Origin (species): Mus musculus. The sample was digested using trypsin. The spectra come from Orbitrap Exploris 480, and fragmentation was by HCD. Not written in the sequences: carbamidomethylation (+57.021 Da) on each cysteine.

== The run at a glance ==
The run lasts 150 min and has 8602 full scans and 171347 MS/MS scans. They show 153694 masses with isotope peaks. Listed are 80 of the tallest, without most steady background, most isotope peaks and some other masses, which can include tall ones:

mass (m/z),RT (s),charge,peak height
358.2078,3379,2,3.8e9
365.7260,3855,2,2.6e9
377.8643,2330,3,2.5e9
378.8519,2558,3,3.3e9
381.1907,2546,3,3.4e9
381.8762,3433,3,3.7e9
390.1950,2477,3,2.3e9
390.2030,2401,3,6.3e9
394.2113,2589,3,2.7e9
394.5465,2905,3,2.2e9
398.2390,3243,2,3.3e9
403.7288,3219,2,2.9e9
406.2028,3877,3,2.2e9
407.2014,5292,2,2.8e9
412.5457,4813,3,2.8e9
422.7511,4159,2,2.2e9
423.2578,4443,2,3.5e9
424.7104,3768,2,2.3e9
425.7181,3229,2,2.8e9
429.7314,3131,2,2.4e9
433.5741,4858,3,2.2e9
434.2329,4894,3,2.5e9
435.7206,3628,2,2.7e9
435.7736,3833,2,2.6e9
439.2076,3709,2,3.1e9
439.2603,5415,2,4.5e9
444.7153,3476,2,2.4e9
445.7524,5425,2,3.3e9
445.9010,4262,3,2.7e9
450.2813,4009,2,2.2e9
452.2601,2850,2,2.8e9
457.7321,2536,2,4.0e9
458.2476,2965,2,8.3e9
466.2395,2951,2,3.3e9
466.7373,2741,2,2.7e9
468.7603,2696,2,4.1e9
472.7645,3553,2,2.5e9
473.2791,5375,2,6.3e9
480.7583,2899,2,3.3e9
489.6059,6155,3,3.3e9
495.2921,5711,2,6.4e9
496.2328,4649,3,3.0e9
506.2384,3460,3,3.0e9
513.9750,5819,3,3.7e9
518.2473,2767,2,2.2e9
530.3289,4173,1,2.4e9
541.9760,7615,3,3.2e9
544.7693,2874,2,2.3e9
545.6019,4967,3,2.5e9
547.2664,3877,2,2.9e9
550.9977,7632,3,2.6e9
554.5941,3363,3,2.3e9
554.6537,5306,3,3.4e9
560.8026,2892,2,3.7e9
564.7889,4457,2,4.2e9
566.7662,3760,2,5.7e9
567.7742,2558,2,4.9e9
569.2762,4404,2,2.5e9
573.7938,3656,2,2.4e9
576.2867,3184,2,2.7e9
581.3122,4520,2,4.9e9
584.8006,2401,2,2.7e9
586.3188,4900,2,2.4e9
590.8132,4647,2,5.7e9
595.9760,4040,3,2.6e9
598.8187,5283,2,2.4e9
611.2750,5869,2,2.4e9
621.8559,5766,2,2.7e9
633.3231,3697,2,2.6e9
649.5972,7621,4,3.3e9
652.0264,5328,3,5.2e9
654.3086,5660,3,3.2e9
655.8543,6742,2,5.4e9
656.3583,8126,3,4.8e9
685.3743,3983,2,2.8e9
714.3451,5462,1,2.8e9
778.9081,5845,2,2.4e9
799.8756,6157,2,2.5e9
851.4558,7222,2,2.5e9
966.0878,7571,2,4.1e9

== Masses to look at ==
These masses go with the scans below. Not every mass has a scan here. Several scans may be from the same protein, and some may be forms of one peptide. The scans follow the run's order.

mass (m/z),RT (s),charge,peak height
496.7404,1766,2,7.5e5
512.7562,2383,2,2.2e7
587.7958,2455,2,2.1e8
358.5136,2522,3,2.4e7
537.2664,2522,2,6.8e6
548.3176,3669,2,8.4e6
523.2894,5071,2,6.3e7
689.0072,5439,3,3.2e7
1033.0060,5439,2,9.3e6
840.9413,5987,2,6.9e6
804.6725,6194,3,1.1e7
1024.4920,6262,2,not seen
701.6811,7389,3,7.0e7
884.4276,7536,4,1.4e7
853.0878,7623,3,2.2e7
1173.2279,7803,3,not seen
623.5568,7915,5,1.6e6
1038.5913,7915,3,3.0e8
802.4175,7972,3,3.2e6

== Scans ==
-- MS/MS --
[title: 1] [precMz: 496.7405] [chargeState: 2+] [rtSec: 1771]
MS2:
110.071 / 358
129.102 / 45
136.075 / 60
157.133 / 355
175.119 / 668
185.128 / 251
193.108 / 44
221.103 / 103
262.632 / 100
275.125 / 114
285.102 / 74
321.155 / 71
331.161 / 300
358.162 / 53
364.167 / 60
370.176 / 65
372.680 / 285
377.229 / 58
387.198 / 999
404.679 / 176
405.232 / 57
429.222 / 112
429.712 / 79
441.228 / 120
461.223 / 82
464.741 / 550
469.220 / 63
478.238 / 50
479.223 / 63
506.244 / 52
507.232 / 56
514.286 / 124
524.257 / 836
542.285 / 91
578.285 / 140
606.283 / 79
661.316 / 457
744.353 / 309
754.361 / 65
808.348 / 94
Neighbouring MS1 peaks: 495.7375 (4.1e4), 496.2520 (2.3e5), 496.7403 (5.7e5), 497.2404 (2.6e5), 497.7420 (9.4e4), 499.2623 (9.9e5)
Marked peaks:
175.119: y1
387.198: y3
524.257: y4
262.632: y4++
661.316: y5
331.161: y5++
808.348: y6
404.679: y6++
461.223: y7++
185.128: b2
469.220: b4
606.283: b5
370.176: y3-NH3
506.244: y4-H2O
507.232: y4-NH3
744.353: y6-CH4SO
372.680: y6-CH4SO++
429.222: y7-CH4SO++
542.285: b5-CH4SO
754.361: b7-CH4SO
157.133: a2
441.228: a4
578.285: a5
464.741: parent-CH4SO++
275.125: int HH
285.102: int M(ox)H
110.071: immonium H
Proposed peptide: ALM(ox)HHPDR (99%)
Protein: DnaJ homolog subfamily C member 7 (Dnajc7, Q9QYI3)

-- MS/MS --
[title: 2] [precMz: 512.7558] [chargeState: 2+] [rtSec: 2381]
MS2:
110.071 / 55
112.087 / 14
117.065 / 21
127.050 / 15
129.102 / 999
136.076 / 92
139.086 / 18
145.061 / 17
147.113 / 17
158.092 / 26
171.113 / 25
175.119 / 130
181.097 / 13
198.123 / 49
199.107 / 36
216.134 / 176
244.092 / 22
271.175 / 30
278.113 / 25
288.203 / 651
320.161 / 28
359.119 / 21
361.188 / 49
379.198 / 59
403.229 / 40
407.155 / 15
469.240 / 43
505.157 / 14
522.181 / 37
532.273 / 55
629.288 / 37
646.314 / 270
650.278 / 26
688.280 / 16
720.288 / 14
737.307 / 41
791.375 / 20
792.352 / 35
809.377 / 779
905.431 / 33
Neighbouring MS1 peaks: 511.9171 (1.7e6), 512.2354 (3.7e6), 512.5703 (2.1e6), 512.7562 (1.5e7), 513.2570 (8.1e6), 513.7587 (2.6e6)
Marked peaks:
175.119: y1
288.203: y2
403.229: y3
532.273: y4
646.314: y5
809.377: y6
469.240: y7++
216.134: b2
379.198: b3
737.307: b6
158.092: y1-NH3
271.175: y2-NH3
629.288: y5-NH3
792.352: y6-NH3
198.123: b2-H2O
199.107: b2-NH3
361.188: b3-H2O
720.288: b6-NH3
244.092: int NE
278.113: int YN
359.119: int NED
407.155: int YNE
522.181: int YNED
112.087: immonium R-NH3
136.076: immonium Y
Proposed peptide: SKYNEDIR (99%)
Protein: Mitochondrial fission 1 protein (Fis1, Q9CQ92)

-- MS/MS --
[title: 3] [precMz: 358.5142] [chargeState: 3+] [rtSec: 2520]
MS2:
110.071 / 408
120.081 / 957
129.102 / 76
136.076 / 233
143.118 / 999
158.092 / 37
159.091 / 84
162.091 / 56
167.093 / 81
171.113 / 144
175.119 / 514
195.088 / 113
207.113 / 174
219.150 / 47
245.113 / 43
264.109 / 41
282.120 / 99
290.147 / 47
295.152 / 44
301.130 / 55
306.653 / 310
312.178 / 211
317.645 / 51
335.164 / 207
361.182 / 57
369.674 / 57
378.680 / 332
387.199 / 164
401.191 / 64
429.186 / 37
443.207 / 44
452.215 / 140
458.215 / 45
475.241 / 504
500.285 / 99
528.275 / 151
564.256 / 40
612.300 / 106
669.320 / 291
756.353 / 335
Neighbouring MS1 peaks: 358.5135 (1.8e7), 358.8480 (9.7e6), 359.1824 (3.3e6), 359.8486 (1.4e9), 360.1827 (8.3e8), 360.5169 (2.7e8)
Marked peaks:
175.119: y1
312.178: y2
475.241: y3
612.300: y4
306.653: y4++
669.320: y5
335.164: y5++
756.353: y6
378.680: y6++
452.215: y7++
171.113: b2
158.092: y1-NH3
295.152: y2-NH3
458.215: y3-NH3
369.674: y6-H2O++
443.207: y7-H2O++
387.199: b4-H2O
143.118: a2
167.093: int GH-CO
195.088: int GH
264.109: int SGH-H2O
282.120: int SGH
301.130: int HY
429.186: int FSGH
110.071: immonium H
120.081: immonium F
136.076: immonium Y
Proposed peptide: AVFSGHYHR (99%)
Protein: Serine/threonine-protein phosphatase CPPED1 (Cpped1, Q8BFS6)

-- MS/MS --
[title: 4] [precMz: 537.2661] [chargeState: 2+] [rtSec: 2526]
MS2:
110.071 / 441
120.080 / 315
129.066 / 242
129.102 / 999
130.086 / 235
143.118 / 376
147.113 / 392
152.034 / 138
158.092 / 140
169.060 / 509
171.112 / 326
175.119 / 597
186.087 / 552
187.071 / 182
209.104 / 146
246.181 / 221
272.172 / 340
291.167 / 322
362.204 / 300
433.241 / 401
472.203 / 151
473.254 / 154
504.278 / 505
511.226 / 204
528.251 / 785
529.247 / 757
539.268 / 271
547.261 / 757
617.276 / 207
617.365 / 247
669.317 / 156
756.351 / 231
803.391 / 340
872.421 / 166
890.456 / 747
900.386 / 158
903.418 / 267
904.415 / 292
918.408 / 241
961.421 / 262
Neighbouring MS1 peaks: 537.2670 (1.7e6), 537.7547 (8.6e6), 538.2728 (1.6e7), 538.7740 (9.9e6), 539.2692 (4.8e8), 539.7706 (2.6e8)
Same neutral mass as scan 3, in a different charge state and at about the same time. Shared peaks include scan 3's b2, y1, y5 and y6.
Marked peaks:
175.119: y1
669.317: y5
756.351: y6
903.418: y7
171.112: b2
158.092: y1-NH3
143.118: a2
110.071: immonium H
120.080: immonium F
904.415: y7 isotope
Proposed peptide: AVFSGHYHR (99%)
Protein: Serine/threonine-protein phosphatase CPPED1 (Cpped1, Q8BFS6)

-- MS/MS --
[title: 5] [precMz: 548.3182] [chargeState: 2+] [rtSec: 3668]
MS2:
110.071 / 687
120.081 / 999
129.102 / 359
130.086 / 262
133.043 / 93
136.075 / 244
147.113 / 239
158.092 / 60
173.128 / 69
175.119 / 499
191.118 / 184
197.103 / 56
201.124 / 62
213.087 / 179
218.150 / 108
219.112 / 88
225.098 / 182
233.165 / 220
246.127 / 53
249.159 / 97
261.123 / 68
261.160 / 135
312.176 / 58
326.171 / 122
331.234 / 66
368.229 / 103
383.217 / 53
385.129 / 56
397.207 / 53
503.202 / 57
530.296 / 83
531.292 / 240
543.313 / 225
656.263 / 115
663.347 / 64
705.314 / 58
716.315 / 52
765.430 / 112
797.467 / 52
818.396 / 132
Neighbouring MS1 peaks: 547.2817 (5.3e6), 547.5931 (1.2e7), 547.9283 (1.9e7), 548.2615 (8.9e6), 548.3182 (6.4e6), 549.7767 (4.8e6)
Marked peaks:
175.119: y1
797.467: y7
158.092: y1-NH3
Proposed peptide: QAVQVLQPGR (60%)
Protein: FHF complex subunit HOOK-interacting protein 1B (Fhip1b, Q3U2I3), if the peptide is right

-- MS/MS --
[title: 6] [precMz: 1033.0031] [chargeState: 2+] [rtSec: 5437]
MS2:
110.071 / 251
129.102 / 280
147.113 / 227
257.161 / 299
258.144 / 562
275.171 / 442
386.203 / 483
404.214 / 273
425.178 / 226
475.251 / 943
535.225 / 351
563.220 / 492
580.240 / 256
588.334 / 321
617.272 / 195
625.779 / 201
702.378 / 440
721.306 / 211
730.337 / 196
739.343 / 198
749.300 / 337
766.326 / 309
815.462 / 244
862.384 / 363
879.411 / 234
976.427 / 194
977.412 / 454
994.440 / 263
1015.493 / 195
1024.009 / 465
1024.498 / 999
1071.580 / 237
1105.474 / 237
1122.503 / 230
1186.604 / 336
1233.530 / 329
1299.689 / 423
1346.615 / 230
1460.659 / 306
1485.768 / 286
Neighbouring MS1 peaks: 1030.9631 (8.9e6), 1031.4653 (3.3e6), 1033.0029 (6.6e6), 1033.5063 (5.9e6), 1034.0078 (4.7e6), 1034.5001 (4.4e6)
Marked peaks:
147.113: y1
275.171: y2
404.214: y3
475.251: y4
588.334: y5
702.378: y6
815.462: y7
1071.580: y9
1186.604: y10
1299.689: y11
1485.768: y12
766.326: b6
879.411: b7
994.440: b8
1122.503: b9
625.779: b10++
739.343: b12++
129.102: y1-H2O
257.161: y2-H2O
258.144: y2-NH3
386.203: y3-H2O
425.178: b4-H2O
563.220: b5-NH3
749.300: b6-NH3
862.384: b7-NH3
976.427: b8-H2O
977.412: b8-NH3
1105.474: b9-NH3
1233.530: b10-NH3
617.272: b10-NH3++
1346.615: b11-NH3
1460.659: b12-NH3
730.337: b12-H2O++
1024.009: parent-H2O++
1024.498: parent-NH3++
110.071: immonium H
Proposed peptide: QAQDHWLDQQLNIAEQK (99%)
Protein: Serine/threonine-protein phosphatase CPPED1 (Cpped1, Q8BFS6)

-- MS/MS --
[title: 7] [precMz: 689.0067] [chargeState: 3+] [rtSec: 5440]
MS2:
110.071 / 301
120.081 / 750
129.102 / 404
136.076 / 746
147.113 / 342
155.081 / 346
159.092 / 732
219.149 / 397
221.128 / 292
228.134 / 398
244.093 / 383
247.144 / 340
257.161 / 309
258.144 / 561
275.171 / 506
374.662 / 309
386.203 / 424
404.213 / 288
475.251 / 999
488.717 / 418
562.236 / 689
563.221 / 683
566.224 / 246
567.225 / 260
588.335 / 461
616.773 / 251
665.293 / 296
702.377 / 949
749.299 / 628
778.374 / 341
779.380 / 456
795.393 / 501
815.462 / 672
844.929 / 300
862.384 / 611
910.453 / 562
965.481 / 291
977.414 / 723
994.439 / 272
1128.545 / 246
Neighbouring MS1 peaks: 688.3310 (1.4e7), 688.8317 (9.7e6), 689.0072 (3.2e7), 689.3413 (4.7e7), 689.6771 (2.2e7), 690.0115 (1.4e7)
Same neutral mass as scan 6, at another charge and at about the same time. The peaks in common include scan 6's b8, y1, y2, y3, y4, y5, y6 and y7.
Marked peaks:
147.113: y1
275.171: y2
404.213: y3
475.251: y4
588.335: y5
702.377: y6
815.462: y7
994.439: b8
129.102: y1-H2O
257.161: y2-H2O
258.144: y2-NH3
386.203: y3-H2O
562.236: b5-H2O
563.221: b5-NH3
749.299: b6-NH3
374.662: b6-H2O++
862.384: b7-NH3
977.414: b8-NH3
488.717: b8-H2O++
616.773: b10-H2O++
228.134: int LN
244.093: int QD
110.071: immonium H
159.092: immonium W
Proposed peptide: QAQDHWLDQQLNIAEQK (99%)
Protein: Serine/threonine-protein phosphatase CPPED1 (Cpped1, Q8BFS6)

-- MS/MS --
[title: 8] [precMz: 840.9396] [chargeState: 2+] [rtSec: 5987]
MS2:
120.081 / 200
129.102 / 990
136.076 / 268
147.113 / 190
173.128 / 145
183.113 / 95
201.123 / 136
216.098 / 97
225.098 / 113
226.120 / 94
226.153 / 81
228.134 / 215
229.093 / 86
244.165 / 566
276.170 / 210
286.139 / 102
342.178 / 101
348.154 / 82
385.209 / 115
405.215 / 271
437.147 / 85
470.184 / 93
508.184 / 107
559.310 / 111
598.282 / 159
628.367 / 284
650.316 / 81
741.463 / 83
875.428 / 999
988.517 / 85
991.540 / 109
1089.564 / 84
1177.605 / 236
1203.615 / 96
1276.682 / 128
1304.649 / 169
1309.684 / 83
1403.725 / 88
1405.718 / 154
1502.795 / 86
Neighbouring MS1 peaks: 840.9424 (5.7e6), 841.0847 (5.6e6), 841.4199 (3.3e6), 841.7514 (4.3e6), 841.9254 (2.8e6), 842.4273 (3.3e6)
Marked peaks:
147.113: y1
244.165: y2
559.310: y5
991.540: y9
1177.605: y11
1276.682: y12
1405.718: y13
276.170: b2
405.215: b3
129.102: y1-H2O
226.153: y2-H2O
286.139: int EVG
348.154: int EAF
120.081: immonium F
Proposed peptide: FKEVGEAFTILSDPK (90%)
Protein: DnaJ homolog subfamily C member 7 (Dnajc7, Q9QYI3)
Likely co-fragmented peptide: INNACFEAVVVTNTIPQEDKMK, 3+, precursor 841.08. Ions: b2 228.134, b3 342.178, y5 650.316, y7 875.428, y8 988.517, y9 1089.564, y11 1304.649, y12 1403.725, y13 1502.795

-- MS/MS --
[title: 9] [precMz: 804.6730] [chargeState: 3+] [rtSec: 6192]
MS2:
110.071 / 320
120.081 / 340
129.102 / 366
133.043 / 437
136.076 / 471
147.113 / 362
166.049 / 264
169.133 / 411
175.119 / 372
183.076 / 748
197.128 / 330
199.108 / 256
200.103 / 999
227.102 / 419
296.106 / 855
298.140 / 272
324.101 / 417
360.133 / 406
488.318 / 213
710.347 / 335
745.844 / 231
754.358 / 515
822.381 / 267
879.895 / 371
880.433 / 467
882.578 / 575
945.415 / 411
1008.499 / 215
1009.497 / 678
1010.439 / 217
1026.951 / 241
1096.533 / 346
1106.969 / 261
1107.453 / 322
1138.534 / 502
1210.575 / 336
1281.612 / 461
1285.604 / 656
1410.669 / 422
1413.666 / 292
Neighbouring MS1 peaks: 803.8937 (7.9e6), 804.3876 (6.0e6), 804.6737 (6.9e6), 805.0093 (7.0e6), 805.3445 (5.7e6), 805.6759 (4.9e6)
Marked peaks:
147.113: y1
710.347: y5
1009.497: y8
1138.534: y9
1285.604: y10
1413.666: y11
822.381: y13++
879.895: y14++
945.415: y15++
1026.951: y16++
1106.969: y17++
200.103: b2
360.133: b3
129.102: y1-H2O
183.076: b2-NH3
296.106: int CY-CO
324.101: int CY
120.081: immonium F
133.043: immonium C(cam)
136.076: immonium Y
Proposed peptide: AQCYMDTEQFEEAVRDYEK (99%)
Protein: DnaJ homolog subfamily C member 7 (Dnajc7, Q9QYI3)

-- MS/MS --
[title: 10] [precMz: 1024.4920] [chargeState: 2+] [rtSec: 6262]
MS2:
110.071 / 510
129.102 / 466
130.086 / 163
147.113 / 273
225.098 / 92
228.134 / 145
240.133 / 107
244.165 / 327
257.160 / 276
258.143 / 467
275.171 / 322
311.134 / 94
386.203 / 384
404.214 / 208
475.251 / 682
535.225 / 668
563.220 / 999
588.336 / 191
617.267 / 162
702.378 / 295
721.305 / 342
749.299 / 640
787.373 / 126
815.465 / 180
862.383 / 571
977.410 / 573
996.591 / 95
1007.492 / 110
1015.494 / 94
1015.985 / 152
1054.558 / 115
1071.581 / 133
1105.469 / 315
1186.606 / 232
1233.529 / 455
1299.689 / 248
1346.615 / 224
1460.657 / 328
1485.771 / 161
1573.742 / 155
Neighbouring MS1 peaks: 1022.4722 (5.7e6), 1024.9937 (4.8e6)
Against scan 6, the neutral mass is about 17.02 Da lighter. Shared peaks include that scan's y4, y5, y6, y7, y9, y10, y11 and y12. Shifted by that mass, divided by the ion's charge: that scan's b6 to 749.299, b7 to 862.383, b8 to 977.410, b9 to 1105.469, b10++ to 617.267.
Marked peaks:
147.113: y1
275.171: y2
404.214: y3
475.251: y4
588.336: y5
702.378: y6
815.465: y7
1071.581: y9
1186.606: y10
1299.689: y11
1485.771: y12
311.134: b3
563.220: b5
749.299: b6
862.383: b7
977.410: b8
1105.469: b9
1233.529: b10
617.267: b10++
1346.615: b11
1460.657: b12
1573.742: b13
787.373: b13++
129.102: y1-H2O
130.086: y1-NH3
257.160: y2-H2O
258.143: y2-NH3
386.203: y3-H2O
1054.558: y9-NH3
535.225: a5
721.305: a6
1015.494: parent-H2O++
1015.985: parent-NH3++
228.134: int LN
110.071: immonium H
Proposed peptide: (pyro)-QAQDHWLDQQLNIAEQK (99%)
Protein: Serine/threonine-protein phosphatase CPPED1 (Cpped1, Q8BFS6)

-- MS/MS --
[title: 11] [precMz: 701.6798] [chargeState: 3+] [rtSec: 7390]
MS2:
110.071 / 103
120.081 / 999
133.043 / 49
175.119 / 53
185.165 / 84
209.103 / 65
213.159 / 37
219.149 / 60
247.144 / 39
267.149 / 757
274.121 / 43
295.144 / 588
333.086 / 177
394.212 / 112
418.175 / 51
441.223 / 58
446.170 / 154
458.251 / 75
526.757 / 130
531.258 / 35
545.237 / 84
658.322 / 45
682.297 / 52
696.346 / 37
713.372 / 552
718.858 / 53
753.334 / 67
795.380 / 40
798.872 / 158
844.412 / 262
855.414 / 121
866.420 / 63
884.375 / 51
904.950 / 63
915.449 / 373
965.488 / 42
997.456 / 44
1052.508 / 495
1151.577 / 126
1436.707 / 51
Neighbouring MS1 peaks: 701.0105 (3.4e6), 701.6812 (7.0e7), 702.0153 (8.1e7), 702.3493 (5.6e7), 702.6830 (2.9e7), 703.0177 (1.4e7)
Marked peaks:
175.119: y1
458.251: y3
713.372: y6
844.412: y7
915.449: y8
1052.508: y9
526.757: y9++
1151.577: y10
1436.707: y13
718.858: y13++
798.872: y14++
855.414: y15++
904.950: y16++
295.144: b2
394.212: b3
441.223: y3-NH3
696.346: y6-NH3
267.149: a2
185.165: int VL-CO
209.103: int HA
213.159: int VL
219.149: int FV-CO
247.144: int FV
274.121: int LC
333.086: int CGD
446.170: int LCGD
110.071: immonium H
120.081: immonium F
133.043: immonium C(cam)
Proposed peptide: FFVLCGDLVHAMPGTPWR (99%)
Protein: Serine/threonine-protein phosphatase CPPED1 (Cpped1, Q8BFS6)

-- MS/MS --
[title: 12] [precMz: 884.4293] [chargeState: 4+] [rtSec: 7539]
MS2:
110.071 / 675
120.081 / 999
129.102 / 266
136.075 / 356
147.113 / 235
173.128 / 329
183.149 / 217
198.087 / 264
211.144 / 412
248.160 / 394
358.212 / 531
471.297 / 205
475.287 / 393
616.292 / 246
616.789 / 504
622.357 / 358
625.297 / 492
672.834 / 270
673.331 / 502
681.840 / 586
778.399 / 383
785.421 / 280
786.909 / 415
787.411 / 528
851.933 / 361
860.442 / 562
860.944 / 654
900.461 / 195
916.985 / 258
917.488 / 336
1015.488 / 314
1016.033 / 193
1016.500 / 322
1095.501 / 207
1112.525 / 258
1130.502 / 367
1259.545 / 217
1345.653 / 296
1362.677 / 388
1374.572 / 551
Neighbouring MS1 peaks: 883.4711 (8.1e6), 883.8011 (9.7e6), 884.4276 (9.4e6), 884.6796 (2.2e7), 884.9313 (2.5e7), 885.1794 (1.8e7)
Marked peaks:
147.113: y1
248.160: y2
475.287: y4
622.357: y5
785.421: y6
1130.502: y9
1259.545: y10
1374.572: y11
1112.525: b9
625.297: b10++
1362.677: b11
681.840: b11++
786.909: b13++
860.442: b14++
916.985: b15++
129.102: y1-H2O
1095.501: b9-NH3
616.292: b10-H2O++
616.789: b10-NH3++
1345.653: b11-NH3
672.834: b11-H2O++
673.331: b11-NH3++
778.399: b13-NH3++
851.933: b14-NH3++
183.149: int IP-CO
211.144: int IP
358.212: int PLF
471.297: int IPLF
110.071: immonium H
120.081: immonium F
136.075: immonium Y
787.411: b13++ isotope
860.944: b14++ isotope
917.488: b15++ isotope
Proposed peptide: QCQHAIVFQHIPLFLQSIDEDDDYFNLTK (99%)
Protein: Serine/threonine-protein phosphatase CPPED1 (Cpped1, Q8BFS6)

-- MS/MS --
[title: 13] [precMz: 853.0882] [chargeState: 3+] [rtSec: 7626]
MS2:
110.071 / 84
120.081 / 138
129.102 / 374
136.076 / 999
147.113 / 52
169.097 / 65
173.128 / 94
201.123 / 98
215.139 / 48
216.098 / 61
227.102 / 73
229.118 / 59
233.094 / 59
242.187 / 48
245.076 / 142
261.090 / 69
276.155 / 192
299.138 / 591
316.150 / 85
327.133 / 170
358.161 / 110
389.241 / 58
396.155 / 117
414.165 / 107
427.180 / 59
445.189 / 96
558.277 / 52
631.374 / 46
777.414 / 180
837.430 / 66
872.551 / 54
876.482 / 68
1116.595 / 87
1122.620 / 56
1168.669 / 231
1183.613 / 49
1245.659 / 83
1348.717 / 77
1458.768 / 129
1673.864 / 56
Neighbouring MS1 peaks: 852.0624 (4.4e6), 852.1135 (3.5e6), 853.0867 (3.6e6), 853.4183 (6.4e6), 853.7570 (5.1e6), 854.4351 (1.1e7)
Marked peaks:
276.155: y2
389.241: y3
631.374: y5
872.551: y7
1116.595: y9
1245.659: y10
1458.768: y13
1673.864: y15
837.430: y15++
327.133: b2
414.165: b3
396.155: b3-H2O
299.138: a2
173.128: int SL-CO
201.123: int SL
216.098: int SQ
229.118: int LD
242.187: int LK
245.076: int DE
316.150: int SLD
358.161: int LDE
136.076: immonium Y
Proposed peptide: YYSLDELSQGGVEEDLKELLKE (90%)
Protein: Serine/threonine-protein phosphatase CPPED1 (Cpped1, Q8BFS6)

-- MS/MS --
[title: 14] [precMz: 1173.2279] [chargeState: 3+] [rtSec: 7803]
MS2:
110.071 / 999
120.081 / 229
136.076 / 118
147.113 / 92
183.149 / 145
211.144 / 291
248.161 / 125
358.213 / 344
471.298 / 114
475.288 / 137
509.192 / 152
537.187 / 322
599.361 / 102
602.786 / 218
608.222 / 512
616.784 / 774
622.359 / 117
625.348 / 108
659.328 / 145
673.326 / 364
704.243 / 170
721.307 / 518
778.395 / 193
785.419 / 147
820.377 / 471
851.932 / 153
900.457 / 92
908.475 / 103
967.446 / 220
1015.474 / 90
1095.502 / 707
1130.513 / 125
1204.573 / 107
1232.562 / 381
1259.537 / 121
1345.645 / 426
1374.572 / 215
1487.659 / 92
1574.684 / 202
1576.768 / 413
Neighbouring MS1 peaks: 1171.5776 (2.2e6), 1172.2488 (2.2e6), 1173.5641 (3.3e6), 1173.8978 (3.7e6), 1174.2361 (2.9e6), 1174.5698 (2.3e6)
Against scan 12, this peptide measures about 17.03 Da lighter. Recurring here: that scan's y1, y2, y4, y5, y6, y10 and y11. Shifted by that mass, divided by the ion's charge: scan 12's b9 to 1095.502, b10++ to 616.784, b11 to 1345.645, b11++ to 673.326, b13++ to 778.395.
Marked peaks:
147.113: y1
248.161: y2
475.288: y4
622.359: y5
785.419: y6
1015.474: y8
1259.537: y10
1374.572: y11
1487.659: y12
1574.684: y13
537.187: b4
608.222: b5
721.307: b6
820.377: b7
967.446: b8
1095.502: b9
1232.562: b10
616.784: b10++
1345.645: b11
673.326: b11++
778.395: b13++
851.932: b14++
908.475: b15++
509.192: a4
1204.573: a10
183.149: int IP-CO
211.144: int IP
358.213: int PLF
471.298: int IPLF
110.071: immonium H
120.081: immonium F
136.076: immonium Y
Proposed peptide: (pyro)-QCQHAIVFQHIPLFLQSIDEDDDYFNLTK (99%)
Protein: Serine/threonine-protein phosphatase CPPED1 (Cpped1, Q8BFS6)

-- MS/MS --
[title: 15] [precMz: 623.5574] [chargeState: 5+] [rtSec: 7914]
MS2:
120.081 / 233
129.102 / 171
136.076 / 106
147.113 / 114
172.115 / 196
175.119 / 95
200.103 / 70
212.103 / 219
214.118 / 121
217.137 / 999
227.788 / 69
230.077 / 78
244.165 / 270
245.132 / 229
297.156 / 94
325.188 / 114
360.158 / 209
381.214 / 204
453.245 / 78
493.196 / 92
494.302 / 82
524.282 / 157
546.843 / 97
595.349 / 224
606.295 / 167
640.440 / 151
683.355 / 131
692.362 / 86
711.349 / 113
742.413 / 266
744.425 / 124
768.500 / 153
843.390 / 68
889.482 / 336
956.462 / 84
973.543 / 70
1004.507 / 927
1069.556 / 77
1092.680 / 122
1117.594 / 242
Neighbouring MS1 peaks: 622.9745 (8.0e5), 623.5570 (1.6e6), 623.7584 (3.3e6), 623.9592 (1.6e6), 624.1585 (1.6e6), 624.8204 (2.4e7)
Marked peaks:
147.113: y1
244.165: y2
640.440: y6
768.500: y7
1092.680: y10
546.843: y10++
230.077: b2
843.390: b7
956.462: b8
1069.556: b9
692.362: b13++
129.102: y1-H2O
683.355: b13-H2O++
Proposed peptide: NDEELNKLLGGVTIAQGGVLPNIQAVLLPK (90%)
Protein: Histone H2AX (H2ax, P27661) (or a close relative)

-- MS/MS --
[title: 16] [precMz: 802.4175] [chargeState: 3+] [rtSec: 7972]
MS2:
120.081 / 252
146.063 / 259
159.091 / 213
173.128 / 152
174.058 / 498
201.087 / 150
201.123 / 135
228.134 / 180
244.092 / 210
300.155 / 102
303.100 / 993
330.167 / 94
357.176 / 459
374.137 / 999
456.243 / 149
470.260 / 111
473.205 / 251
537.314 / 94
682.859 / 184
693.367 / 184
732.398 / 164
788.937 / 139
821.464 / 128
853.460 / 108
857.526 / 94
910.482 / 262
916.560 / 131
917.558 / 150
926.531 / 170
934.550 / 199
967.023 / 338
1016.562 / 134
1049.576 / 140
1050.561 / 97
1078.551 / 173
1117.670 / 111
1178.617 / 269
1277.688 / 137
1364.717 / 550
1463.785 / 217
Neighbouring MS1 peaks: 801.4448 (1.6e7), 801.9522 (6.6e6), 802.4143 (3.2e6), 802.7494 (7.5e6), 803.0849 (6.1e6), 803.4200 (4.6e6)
Marked peaks:
693.367: y5
821.464: y6
934.550: y7
1049.576: y8
1178.617: y9
1277.688: y10
1364.717: y11
682.859: y11++
1463.785: y12
732.398: y12++
788.937: y13++
853.460: y14++
910.482: y15++
967.023: y16++
1016.562: y17++
174.058: b1
303.100: b2
374.137: b3
473.205: b4
146.063: a1
201.087: int EA
228.134: int LN
244.092: int NE
300.155: int EAV
357.176: int LNE
456.243: int VLNE
470.260: int LNEL
120.081: immonium F
Proposed peptide: (ac)-MEAVLNELVSVEDLKNFERK (99%)
Protein: Mitochondrial fission 1 protein (Fis1, Q9CQ92)

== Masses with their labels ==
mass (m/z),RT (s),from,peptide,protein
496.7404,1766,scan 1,ALM(ox)HHPDR,Dnajc7
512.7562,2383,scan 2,SKYNEDIR,Fis1
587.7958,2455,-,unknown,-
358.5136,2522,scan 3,AVFSGHYHR,Cpped1
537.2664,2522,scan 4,AVFSGHYHR,Cpped1
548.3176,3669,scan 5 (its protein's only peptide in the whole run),QAVQVLQPGR (uncertain),"Fhip1b, if the peptide is right (rests on one peptide)"
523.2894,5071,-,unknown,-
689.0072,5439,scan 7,QAQDHWLDQQLNIAEQK,Cpped1
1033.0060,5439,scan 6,QAQDHWLDQQLNIAEQK,Cpped1
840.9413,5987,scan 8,FKEVGEAFTILSDPK,Dnajc7
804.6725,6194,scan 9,AQCYMDTEQFEEAVRDYEK,Dnajc7
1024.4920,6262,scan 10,(pyro)-QAQDHWLDQQLNIAEQK,Cpped1
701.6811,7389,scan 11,FFVLCGDLVHAMPGTPWR,Cpped1
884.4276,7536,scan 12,QCQHAIVFQHIPLFLQSIDEDDDYFNLTK,Cpped1
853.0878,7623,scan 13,YYSLDELSQGGVEEDLKELLKE,Cpped1
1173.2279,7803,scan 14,(pyro)-QCQHAIVFQHIPLFLQSIDEDDDYFNLTK,Cpped1
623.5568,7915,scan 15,NDEELNKLLGGVTIAQGGVLPNIQAVLLPK,H2ax (or a close relative)
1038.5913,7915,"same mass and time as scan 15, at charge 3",NDEELNKLLGGVTIAQGGVLPNIQAVLLPK,H2ax (or a close relative)
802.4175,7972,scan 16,(ac)-MEAVLNELVSVEDLKNFERK,Fis1

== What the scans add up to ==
- Scans 1, 8 and 9: 3 peptides of DnaJ homolog subfamily C member 7 (Dnajc7, Q9QYI3). These scans cover residues 335-353, 405-412 and 428-442 of its 494 residues.
- Scans 2 and 16: 2 peptides of Mitochondrial fission 1 protein (Fis1, Q9CQ92). These scans cover residues 1-20 and 45-52 of its 152 residues.
- Scans 3, 4, 6, 7, 10, 11, 12, 13 and 14: 5 peptides of Serine/threonine-protein phosphatase CPPED1 (Cpped1, Q8BFS6). These scans cover residues 84-101, 179-224, 241-249 and 291-312 of its 312 residues.